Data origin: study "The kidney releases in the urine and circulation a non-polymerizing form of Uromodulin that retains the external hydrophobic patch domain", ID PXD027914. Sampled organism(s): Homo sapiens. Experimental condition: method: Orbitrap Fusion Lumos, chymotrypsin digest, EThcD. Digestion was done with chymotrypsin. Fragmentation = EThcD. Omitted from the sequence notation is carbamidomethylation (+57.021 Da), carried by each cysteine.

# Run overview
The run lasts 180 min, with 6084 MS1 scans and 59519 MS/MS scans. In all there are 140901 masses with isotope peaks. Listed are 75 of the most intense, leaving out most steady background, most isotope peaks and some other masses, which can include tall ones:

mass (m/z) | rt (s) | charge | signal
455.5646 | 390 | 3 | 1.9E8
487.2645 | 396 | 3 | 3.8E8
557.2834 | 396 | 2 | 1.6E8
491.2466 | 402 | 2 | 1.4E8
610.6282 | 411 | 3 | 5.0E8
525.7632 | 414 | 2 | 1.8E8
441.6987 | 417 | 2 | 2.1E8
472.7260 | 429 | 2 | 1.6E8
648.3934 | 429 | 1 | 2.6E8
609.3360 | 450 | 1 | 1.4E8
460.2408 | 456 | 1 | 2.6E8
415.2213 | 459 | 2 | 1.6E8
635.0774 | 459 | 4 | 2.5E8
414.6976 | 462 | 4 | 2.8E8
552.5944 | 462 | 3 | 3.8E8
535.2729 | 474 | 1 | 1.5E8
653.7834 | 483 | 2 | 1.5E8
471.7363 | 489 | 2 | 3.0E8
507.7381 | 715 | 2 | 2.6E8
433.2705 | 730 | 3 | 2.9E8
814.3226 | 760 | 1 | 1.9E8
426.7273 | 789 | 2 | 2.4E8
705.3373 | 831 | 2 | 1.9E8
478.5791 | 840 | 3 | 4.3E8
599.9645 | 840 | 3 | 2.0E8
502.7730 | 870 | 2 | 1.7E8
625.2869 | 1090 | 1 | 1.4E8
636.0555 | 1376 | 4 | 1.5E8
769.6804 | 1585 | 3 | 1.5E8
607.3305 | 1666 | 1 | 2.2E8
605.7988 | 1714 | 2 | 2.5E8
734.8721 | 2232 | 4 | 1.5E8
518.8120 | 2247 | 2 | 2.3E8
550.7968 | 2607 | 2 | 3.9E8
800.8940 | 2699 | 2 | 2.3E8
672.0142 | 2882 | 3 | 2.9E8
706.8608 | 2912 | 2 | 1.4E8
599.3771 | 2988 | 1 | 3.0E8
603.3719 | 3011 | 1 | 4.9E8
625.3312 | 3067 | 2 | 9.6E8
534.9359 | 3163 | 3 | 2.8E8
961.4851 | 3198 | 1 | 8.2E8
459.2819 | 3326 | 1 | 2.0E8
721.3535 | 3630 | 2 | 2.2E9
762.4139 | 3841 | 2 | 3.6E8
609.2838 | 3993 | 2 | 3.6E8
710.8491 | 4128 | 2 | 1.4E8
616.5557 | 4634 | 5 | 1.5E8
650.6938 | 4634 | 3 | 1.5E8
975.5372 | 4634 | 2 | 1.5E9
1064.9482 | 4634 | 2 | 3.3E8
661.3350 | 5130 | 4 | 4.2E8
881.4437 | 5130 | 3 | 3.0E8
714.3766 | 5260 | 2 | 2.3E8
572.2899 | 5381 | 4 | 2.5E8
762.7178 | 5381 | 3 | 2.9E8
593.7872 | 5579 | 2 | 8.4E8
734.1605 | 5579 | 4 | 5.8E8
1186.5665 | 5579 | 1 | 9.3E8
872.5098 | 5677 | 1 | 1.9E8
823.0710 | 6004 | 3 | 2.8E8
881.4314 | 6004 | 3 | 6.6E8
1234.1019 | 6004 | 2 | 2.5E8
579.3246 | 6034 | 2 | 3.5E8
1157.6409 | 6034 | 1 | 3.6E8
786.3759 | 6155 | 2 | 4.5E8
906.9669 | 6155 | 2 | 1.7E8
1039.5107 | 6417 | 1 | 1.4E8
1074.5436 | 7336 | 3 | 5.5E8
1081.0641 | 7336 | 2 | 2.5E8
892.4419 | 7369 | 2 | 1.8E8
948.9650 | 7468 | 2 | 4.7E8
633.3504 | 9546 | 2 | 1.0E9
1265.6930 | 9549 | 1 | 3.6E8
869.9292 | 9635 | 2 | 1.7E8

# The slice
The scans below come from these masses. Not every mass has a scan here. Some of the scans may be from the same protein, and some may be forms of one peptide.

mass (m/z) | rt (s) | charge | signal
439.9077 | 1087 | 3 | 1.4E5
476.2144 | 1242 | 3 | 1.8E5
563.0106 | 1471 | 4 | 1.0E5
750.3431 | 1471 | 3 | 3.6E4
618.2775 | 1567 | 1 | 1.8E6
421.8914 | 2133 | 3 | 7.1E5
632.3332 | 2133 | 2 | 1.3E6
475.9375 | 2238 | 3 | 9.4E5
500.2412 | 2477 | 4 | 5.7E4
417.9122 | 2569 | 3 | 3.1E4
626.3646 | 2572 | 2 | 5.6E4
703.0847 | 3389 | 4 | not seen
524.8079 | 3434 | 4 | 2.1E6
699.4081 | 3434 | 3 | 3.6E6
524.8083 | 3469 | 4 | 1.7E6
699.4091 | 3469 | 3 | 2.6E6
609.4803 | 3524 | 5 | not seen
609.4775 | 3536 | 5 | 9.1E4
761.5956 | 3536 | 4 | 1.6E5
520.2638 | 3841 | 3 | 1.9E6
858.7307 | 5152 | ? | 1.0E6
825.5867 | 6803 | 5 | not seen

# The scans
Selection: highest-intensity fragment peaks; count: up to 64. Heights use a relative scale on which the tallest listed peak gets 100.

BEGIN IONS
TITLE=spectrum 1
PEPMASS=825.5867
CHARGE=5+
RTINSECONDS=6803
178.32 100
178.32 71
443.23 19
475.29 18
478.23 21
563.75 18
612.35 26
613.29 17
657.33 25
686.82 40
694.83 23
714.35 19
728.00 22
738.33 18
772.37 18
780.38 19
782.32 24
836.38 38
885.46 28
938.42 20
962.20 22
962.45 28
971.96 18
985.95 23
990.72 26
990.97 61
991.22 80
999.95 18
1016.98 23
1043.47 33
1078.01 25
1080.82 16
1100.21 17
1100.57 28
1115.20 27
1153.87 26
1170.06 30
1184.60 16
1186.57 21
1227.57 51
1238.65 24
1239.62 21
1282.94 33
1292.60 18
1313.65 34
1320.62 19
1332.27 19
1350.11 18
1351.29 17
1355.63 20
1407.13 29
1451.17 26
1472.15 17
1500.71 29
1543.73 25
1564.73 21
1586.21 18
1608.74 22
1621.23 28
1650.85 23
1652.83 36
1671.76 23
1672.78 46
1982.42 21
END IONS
Fragment assignments: y11^2 694.83; y17^2 971.96; y21^2 1170.06; y21^3 780.38; z6 782.32; z9^2 563.75; z10^2 613.29; z11^2 686.82; z19^2 1078.01; z22^2 1227.57; z29^3 1080.82; z35^3 1332.27; b19^3 728.00; c4 475.29; c5 612.35; c6 772.37; c7 885.46; c7^2 443.23; c10 1184.60; c11 1313.65; c11^2 657.33; c12^2 714.35; c14 1671.76; c14^2 836.38; c17^2 985.95; c18^2 1043.47; c28^2 1564.73; c30^3 1115.20; c32^3 1186.57; c35^3 1320.62
Possible identities:
1. LEKSHCIAEVENDEMPADLPSLAADFVESKDVCKNY: 99%
Source protein: Albumin (ALB, P02768)

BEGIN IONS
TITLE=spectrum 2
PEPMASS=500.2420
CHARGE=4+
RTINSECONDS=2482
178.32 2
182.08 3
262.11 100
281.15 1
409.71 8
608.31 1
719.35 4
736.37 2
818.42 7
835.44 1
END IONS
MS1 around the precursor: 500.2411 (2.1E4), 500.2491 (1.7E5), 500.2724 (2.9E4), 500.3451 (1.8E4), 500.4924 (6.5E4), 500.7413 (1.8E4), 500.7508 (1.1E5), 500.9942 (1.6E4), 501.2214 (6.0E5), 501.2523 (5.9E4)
Fragment assignments: none made
Possible identities:
1. VTDLTKVHTECCHGDLL: 60%
2. none of these: 40%
Source protein: Albumin (ALB, P02768), if the peptide is right

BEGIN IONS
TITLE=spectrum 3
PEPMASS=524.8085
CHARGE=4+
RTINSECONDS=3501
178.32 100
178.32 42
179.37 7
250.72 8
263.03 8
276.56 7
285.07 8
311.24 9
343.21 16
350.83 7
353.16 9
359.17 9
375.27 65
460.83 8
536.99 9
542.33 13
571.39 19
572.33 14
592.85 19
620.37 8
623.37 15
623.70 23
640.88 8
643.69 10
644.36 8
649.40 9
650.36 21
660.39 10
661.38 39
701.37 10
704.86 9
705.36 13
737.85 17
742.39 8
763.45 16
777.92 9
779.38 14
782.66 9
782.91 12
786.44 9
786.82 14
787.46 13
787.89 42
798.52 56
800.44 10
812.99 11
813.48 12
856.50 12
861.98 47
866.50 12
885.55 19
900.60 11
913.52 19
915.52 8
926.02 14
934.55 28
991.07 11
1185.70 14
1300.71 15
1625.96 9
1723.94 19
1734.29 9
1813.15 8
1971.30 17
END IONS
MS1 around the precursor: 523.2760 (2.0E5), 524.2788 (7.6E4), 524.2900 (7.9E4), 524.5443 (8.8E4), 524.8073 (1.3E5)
Fragment assignments: z5 572.33; z6 701.37; z7 800.44; z8 913.52; z12^2 650.36; z16^2 861.98; z18^3 660.39; b12^2 640.88; c3 375.27; c5 571.39; c7 798.52; c8 885.55; c10^2 542.33; c11^2 592.85; c12^2 649.40; c14^2 763.45; c15^2 812.99; c16^2 856.50; c17^2 934.55; c17^3 623.37; c18^3 661.38; z12+1 1300.71; VSR internal 343.21; c17^3 isotope 623.70; c15^2 isotope 813.48
Possible identities:
1. TKKVPQVSTPTLVEVSRNL: 99%
Source protein: Albumin (ALB, P02768)

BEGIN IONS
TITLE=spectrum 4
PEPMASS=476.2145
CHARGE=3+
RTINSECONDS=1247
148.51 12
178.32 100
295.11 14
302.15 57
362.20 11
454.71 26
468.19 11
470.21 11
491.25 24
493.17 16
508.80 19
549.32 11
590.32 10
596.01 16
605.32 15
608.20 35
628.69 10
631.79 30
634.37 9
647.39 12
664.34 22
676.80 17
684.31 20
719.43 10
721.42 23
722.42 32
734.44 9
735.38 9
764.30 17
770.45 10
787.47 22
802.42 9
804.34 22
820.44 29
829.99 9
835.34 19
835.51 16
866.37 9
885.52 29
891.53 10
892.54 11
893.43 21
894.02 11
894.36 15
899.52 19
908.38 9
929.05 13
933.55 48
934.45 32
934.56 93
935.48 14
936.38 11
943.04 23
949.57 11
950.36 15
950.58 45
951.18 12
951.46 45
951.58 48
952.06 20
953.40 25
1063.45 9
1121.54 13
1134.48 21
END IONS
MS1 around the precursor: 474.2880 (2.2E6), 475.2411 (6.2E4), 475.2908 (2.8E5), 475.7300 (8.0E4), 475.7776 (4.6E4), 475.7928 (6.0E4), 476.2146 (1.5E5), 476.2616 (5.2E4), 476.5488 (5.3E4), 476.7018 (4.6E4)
Fragment assignments: z6 664.34; z7 820.44; z10 1121.54; c4 493.17; c5 608.20; c6 764.30; c7 835.34; c8 950.36; c9 1063.45; c10 1134.48; c11^2 631.79; p-18^3 470.21
Possible identities:
1. ECADDRADLAKY: 99%
Source protein: Albumin (ALB, P02768)

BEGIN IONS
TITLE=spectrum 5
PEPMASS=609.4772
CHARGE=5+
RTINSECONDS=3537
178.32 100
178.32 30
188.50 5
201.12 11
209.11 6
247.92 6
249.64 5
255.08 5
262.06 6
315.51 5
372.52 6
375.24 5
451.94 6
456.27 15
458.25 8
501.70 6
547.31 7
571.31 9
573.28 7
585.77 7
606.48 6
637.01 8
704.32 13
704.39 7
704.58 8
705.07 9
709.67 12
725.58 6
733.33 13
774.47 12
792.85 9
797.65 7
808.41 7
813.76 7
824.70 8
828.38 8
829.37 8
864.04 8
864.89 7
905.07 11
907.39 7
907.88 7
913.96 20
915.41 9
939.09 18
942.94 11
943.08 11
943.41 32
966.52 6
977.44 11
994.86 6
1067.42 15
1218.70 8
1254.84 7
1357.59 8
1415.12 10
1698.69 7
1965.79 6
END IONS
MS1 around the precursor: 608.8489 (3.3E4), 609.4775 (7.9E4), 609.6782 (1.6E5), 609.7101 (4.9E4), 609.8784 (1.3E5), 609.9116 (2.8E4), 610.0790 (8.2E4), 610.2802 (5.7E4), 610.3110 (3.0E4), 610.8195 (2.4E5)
Fragment assignments: y6 704.32; z4 458.25; z5 573.28; z18^2 1067.42; z24^3 943.08; b2 201.12; c5 547.31; c7 774.47; c8^2 456.27; c10^2 571.31; c14^2 828.38; c21^3 824.70; z24^3 isotope 943.41
Possible identities:
1. VTDLTKVHTECCHGDLLECADDRADL: 90%
Source protein: Albumin (ALB, P02768)

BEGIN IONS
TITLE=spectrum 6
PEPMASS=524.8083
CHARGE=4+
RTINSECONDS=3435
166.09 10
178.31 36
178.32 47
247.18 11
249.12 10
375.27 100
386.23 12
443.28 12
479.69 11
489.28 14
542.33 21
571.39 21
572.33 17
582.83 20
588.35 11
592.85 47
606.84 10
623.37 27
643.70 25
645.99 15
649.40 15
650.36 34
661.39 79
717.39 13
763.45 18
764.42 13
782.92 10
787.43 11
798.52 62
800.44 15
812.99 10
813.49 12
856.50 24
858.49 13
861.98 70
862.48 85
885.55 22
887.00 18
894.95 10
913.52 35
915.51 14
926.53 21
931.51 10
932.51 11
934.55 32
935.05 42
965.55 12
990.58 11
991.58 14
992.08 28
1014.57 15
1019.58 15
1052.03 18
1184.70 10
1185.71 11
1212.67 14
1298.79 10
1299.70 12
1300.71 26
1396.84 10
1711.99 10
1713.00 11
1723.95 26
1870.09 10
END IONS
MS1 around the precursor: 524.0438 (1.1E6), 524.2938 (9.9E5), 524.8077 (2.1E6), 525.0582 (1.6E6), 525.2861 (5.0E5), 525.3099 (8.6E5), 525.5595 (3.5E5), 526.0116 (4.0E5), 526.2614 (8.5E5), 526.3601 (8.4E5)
The same precursor as scan 3. The peaks in common include that scan's c17^2, c17^3, c18^3, z5, z7, z8, z12^2 and z16^2.
Fragment assignments: y4 489.28; y5 588.35; y6 717.39; z3 386.23; z5 572.33; z7 800.44; z8 913.52; z9 1014.57; z11 1212.67; z11^2 606.84; z12 1299.70; z12^2 650.36; z16^2 861.98; c2 247.18; c3 375.27; c5 571.39; c7 798.52; c8 885.55; c8^2 443.28; c10^2 542.33; c11 1184.70; c11^2 592.85; c12^2 649.40; c14^2 763.45; c15^2 812.99; c16 1711.99; c16^2 856.50; c17^2 934.55; c17^3 623.37; c18^2 991.58; c18^3 661.39; z12+1 1300.71; z16+1 1723.95; c15^2 isotope 813.49; z16^2 isotope 862.48; c17^2 isotope 935.05; c18^2 isotope 992.08; c11 isotope 1185.71; c16 isotope 1713.00
Possible identities:
1. TKKVPQVSTPTLVEVSRNL: 99%
Source protein: Albumin (ALB, P02768)

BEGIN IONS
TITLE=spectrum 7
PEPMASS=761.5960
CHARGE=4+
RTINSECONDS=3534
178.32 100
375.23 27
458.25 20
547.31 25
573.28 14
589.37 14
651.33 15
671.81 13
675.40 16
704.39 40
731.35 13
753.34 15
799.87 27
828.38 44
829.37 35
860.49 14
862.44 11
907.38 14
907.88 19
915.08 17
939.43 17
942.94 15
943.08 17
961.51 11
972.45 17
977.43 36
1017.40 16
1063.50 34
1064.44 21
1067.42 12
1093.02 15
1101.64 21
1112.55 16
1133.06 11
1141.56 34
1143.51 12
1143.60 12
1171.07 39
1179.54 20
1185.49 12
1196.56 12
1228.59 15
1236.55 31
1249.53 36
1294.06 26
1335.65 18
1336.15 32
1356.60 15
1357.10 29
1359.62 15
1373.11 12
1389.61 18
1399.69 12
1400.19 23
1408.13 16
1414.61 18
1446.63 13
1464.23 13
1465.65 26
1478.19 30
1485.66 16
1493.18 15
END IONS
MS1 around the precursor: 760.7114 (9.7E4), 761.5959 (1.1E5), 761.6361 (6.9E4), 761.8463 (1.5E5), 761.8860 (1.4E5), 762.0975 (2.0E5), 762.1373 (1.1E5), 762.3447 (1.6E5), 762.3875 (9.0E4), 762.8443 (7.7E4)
The same neutral mass as scan 5, in a different charge state and at about the same time. Recurring here: that scan's c5, c14^2, z4, z5, z18^2 and z24^3.
Fragment assignments: y9 1064.44; z4 458.25; z5 573.28; z12 1389.61; z13 1446.63; z18^2 1067.42; z20^2 1185.49; z21^2 1249.53; z23^2 1356.60; z24^3 943.08; c5 547.31; c6 675.40; c11^2 651.33; c12^2 731.35; c13^2 799.87; c14^2 828.38; c18^2 1063.50; c19^2 1143.51; c21^2 1236.55; c22^2 1294.06; c23^3 915.08; z23^2 isotope 1357.10
Possible identities:
1. VTDLTKVHTECCHGDLLECADDRADL: 99%
Source protein: Albumin (ALB, P02768)

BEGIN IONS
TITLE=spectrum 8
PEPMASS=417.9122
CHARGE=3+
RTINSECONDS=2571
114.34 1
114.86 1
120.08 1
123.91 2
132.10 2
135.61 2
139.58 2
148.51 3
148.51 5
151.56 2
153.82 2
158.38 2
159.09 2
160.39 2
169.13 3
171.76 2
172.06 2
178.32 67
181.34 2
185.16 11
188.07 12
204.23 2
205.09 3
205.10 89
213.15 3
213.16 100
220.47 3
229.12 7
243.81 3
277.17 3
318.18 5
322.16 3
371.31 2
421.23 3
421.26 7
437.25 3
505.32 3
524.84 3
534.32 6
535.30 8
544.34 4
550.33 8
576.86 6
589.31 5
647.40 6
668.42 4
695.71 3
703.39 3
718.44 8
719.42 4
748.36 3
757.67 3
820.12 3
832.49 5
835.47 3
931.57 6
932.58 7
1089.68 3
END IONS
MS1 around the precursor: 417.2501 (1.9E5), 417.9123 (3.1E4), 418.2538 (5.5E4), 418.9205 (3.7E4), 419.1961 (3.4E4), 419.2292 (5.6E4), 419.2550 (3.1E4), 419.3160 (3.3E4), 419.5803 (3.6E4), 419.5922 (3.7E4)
Fragment assignments: y3 437.25; y4 550.33; z2 322.16; z3 421.23; z4 534.32; z5 647.40; z6 718.44; b5 589.31; c3 421.26; c4 535.30; c6 719.42; c8 931.57; c9^2 544.34; immonium F 120.08; c8 isotope 932.58
Possible identities:
1. KFQNALLVRY: 99%
Source protein: Albumin (ALB, P02768)

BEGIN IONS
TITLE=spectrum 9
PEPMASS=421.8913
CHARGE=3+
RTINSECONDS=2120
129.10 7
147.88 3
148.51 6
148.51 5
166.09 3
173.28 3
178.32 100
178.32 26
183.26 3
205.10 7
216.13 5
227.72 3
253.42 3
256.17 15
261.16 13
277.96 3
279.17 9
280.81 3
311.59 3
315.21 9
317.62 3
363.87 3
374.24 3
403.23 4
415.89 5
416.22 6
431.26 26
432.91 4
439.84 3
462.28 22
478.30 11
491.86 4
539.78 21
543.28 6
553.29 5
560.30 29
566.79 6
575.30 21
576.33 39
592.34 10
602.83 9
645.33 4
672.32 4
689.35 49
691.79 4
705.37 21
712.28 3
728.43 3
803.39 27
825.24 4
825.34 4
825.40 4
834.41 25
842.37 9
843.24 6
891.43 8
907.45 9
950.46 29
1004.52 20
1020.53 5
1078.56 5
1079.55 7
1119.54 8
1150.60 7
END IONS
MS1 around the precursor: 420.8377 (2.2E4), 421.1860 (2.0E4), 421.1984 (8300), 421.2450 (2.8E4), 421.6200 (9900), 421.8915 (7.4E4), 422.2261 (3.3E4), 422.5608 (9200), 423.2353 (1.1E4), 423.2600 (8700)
Fragment assignments: y4 478.30; y5 592.34; y8 907.45; y9 1020.53; z3 315.21; z4 462.28; z5 576.33; z6 705.37; z7 834.41; z8 891.43; z9 1004.52; z10 1119.54; b5 543.28; b6 672.32; b10^2 566.79; c2 261.16; c3 374.24; c4 431.26; c4^2 216.13; c5 560.30; c6 689.35; c7 803.39; c8 950.46; c9 1078.56; c9^2 539.78; c10^2 575.30; p-18^3 415.89; p-17^3 416.22
Possible identities:
1. KDLGEENFKAL: 99%
Source protein: Albumin (ALB, P02768)

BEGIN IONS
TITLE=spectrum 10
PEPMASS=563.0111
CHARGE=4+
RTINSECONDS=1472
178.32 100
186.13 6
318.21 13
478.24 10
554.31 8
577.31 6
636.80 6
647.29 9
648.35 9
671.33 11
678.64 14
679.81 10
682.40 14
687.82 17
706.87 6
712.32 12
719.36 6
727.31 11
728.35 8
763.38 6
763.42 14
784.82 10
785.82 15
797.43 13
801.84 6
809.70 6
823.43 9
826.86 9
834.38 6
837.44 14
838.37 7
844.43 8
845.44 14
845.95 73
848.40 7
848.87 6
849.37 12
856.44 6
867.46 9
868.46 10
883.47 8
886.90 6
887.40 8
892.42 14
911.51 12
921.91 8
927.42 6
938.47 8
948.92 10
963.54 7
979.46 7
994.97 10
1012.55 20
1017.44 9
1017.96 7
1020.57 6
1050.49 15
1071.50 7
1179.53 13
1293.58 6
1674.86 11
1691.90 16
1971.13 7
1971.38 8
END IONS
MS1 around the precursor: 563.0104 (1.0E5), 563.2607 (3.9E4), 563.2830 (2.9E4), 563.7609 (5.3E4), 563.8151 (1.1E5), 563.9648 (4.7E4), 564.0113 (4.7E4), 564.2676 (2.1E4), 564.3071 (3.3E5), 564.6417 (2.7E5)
Fragment assignments: y12^2 687.82; z5 554.31; z6 682.40; z7 797.43; z9 1071.50; z12^2 679.81; z14^2 801.84; z16^2 886.90; c3 318.21; c4 478.24; c5 577.31; c6 648.35; c7 763.38; c8 892.42; c9 979.46; c10 1050.49; c11 1179.53; c12 1293.58; c12^2 647.29; c13^2 727.31; c14^2 784.82; c15^2 848.87; c17^2 948.92; c18^3 678.64; c19^3 712.32; z16^2 isotope 887.40
Possible identities:
1. AKTCVADESAENCDKSLHTL: 99%
Source protein: Albumin (ALB, P02768)

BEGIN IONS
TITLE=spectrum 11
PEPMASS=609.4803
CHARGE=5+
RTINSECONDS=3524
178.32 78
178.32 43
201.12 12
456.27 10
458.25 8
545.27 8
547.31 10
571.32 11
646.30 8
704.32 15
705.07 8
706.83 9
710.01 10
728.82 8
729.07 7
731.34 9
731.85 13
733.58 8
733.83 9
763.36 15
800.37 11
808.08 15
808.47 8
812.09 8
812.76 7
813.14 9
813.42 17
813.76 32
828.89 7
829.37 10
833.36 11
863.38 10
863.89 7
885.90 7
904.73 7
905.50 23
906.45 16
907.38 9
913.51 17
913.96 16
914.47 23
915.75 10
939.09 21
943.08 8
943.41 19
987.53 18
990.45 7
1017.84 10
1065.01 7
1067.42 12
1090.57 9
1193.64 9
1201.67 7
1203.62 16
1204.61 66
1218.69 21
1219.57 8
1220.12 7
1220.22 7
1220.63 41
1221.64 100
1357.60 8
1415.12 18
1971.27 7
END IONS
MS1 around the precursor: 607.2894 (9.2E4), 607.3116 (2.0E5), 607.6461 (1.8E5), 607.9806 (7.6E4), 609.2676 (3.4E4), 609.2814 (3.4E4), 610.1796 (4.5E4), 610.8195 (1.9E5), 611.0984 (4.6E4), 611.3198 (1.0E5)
Same neutral mass as scan 7, in a different charge state and at about the same time. Recurring here: that scan's c5, c12^2, z4, z18^2 and z24^3.
Fragment assignments: y6 704.32; z4 458.25; z18^2 1067.42; z21^3 833.36; z23^3 904.73; z24^3 943.08; b2 201.12; c5 547.31; c8^2 456.27; c10^2 571.32; c12^2 731.34; c15^2 885.90; c12^2 isotope 731.85; z24^3 isotope 943.41
Possible identities:
1. VTDLTKVHTECCHGDLLECADDRADL: 90%
Source protein: Albumin (ALB, P02768)

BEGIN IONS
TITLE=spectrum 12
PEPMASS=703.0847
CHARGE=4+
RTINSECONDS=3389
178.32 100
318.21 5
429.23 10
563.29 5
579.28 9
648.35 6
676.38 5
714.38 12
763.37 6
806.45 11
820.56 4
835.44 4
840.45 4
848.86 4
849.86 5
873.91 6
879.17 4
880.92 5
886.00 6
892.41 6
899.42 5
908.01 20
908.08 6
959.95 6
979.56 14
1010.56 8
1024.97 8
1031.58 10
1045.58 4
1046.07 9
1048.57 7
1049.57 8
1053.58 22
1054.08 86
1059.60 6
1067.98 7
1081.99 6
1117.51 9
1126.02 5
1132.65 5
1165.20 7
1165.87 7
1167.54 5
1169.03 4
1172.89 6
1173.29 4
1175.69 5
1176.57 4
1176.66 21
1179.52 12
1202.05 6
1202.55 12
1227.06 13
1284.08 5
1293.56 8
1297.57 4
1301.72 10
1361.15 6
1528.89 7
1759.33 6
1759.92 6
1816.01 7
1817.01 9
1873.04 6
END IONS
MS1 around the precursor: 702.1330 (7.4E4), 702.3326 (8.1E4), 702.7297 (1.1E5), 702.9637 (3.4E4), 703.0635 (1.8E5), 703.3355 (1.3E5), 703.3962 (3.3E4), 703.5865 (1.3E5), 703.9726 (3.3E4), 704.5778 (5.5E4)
Against scan 10, the neutral mass is about 560.29 Da heavier. The peaks in common include that scan's c3, c6, c7, c8, c11, c12 and c15^2. Shifted by that mass, divided by the ion's charge: scan 10's z12^2 to 959.95 (z17^2 here), z14^2 to 1081.99 (z19^2 here).
Fragment assignments: z5 563.29; z6 676.38; z15^2 880.92; z17^2 959.95; z19^2 1081.99; z20^2 1117.51; z23^2 1297.57; z24^3 908.08; c3 318.21; c6 648.35; c7 763.37; c8 892.41; c11 1179.52; c12 1293.56; c15^2 848.86; c19^2 1067.98; c23^2 1284.08
Possible identities:
1. AKTCVADESAENCDKSLHTLFGDKL: 99%
Source protein: Albumin (ALB, P02768)

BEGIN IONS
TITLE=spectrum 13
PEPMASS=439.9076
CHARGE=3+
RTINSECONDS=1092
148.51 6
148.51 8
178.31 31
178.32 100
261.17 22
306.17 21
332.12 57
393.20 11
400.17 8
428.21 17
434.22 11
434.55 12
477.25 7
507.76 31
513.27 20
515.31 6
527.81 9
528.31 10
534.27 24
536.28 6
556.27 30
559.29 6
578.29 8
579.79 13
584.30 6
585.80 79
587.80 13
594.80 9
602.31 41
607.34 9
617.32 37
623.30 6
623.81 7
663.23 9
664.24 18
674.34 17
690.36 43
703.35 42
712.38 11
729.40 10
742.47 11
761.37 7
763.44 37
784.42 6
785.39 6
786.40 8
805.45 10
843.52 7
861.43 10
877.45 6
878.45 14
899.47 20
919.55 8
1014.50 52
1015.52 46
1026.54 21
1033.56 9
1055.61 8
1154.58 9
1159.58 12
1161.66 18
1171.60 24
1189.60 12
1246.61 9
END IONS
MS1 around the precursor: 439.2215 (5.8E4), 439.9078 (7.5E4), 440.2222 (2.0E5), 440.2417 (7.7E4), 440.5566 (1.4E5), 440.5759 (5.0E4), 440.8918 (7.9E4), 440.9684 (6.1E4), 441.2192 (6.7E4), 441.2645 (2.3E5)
Fragment assignments: z3 400.17; z4 556.27; z5 712.38; z8^2 513.27; z9^2 594.80; c5 607.34; c6 763.44; c7 919.55; z6+1 784.42; z8+1 1026.54; z9+1 1189.60; b6-17 729.40
Possible identities:
1. LYEIARRHPY: 90%
Source protein: Albumin (ALB, P02768)

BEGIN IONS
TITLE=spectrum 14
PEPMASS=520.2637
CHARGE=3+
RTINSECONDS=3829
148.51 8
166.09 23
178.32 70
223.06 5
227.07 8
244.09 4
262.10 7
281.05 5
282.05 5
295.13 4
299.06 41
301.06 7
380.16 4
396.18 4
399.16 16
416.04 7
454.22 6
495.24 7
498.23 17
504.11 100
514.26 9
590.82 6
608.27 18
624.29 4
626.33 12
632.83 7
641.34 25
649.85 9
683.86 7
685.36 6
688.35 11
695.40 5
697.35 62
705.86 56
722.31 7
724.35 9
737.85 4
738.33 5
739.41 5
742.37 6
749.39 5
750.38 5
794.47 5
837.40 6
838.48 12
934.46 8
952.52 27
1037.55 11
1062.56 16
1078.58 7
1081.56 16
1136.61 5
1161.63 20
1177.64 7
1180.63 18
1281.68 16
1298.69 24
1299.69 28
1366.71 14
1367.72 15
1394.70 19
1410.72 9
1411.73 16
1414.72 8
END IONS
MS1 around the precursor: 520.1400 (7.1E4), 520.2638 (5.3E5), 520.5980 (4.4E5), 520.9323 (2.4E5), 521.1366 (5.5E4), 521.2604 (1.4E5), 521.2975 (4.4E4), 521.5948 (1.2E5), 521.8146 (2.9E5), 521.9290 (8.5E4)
Fragment assignments: y1 166.09; y2 295.13; y3 396.18; y4 495.24; y5 624.29; y6 738.33; y7 837.40; y9 1078.58; y10 1177.64; z3 380.16; z5 608.27; z6 722.31; z8 934.46; z9 1062.56; z10 1161.63; z11 1298.69; z11^2 649.85; b11^2 632.83; b12^2 697.35; c2 262.10; c3 399.16; c4 498.23; c5 626.33; c6 739.41; c7 838.48; c8 952.52; c9 1081.56; c10 1180.63; c10^2 590.82; c11 1281.68; c11^2 641.34; c12 1410.72; c12^2 705.86; y12-18 1411.73; z11+1 1299.69; z12+1 1414.72; b2-18 227.07; b12-18^2 688.35; p-18^3 514.26; NE internal 244.09
Possible identities:
1. EDHVKLVNEVTEF: 99%
Source protein: Albumin (ALB, P02768)

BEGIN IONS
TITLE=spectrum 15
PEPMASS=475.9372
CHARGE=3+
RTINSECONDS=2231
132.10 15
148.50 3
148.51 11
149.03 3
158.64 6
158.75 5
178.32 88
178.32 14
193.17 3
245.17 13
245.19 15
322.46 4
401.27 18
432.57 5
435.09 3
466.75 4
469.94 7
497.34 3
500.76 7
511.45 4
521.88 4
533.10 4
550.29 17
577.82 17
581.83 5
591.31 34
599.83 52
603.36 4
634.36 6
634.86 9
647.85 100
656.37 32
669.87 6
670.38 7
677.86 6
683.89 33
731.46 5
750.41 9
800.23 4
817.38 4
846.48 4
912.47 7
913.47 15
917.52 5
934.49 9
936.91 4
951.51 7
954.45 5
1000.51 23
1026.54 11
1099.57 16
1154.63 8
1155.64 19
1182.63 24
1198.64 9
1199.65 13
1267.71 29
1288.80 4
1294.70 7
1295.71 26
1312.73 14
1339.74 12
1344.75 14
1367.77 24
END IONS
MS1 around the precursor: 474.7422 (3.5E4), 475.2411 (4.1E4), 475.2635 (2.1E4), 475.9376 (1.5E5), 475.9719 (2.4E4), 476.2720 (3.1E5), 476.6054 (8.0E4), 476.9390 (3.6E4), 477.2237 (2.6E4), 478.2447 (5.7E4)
Fragment assignments: y1 132.10; y2 245.19; y10^2 599.83; z9 1026.54; z10 1182.63; z11^2 669.87; b10^2 591.31; b11 1294.70; b11^2 647.85; c2 245.17; c3 401.27; c6 750.41; c7 913.47; c8 1000.51; c8^2 500.76; c9 1099.57; c9^2 550.29; c11^2 656.37; z11+1 1339.74; c7-1 912.47; p-18^3 469.94; z11^2 isotope 670.38
Possible identities:
1. ARRHPDYSVVLL: 99%
Source protein: Albumin (ALB, P02768)

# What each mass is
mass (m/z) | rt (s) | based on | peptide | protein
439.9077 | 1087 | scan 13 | LYEIARRHPY | ALB
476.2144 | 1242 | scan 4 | ECADDRADLAKY | ALB
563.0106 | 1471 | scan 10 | AKTCVADESAENCDKSLHTL | ALB
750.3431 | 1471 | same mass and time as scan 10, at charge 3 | AKTCVADESAENCDKSLHTL | ALB
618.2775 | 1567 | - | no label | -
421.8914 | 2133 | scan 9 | KDLGEENFKAL | ALB
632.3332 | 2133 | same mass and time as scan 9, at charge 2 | KDLGEENFKAL | ALB
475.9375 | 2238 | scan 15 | ARRHPDYSVVLL | ALB
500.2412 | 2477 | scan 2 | VTDLTKVHTECCHGDLL (uncertain) | ALB, if the peptide is right
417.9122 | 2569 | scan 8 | KFQNALLVRY | ALB
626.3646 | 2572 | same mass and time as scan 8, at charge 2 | KFQNALLVRY | ALB
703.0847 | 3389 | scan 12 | AKTCVADESAENCDKSLHTLFGDKL | ALB
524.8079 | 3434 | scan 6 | TKKVPQVSTPTLVEVSRNL | ALB
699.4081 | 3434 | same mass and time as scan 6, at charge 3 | TKKVPQVSTPTLVEVSRNL | ALB
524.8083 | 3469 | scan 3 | TKKVPQVSTPTLVEVSRNL | ALB
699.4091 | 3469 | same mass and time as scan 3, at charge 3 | TKKVPQVSTPTLVEVSRNL | ALB
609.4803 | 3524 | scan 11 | VTDLTKVHTECCHGDLLECADDRADL | ALB
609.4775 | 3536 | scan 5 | VTDLTKVHTECCHGDLLECADDRADL | ALB
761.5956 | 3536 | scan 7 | VTDLTKVHTECCHGDLLECADDRADL | ALB
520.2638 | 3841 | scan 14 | EDHVKLVNEVTEF | ALB
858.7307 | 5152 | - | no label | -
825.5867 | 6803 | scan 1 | LEKSHCIAEVENDEMPADLPSLAADFVESKDVCKNY | ALB

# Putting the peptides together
- Scans 1, 3, 4, 5, 6, 7, 8, 9, 10, 11, 12, 13, 14 and 15: 11 peptides of Albumin (ALB, P02768). These scans cover residues 36-46, 61-98, 163-172, 259-287, 308-343, 359-370 and 426-454 of its 609 residues. Scan 2 may belong here too.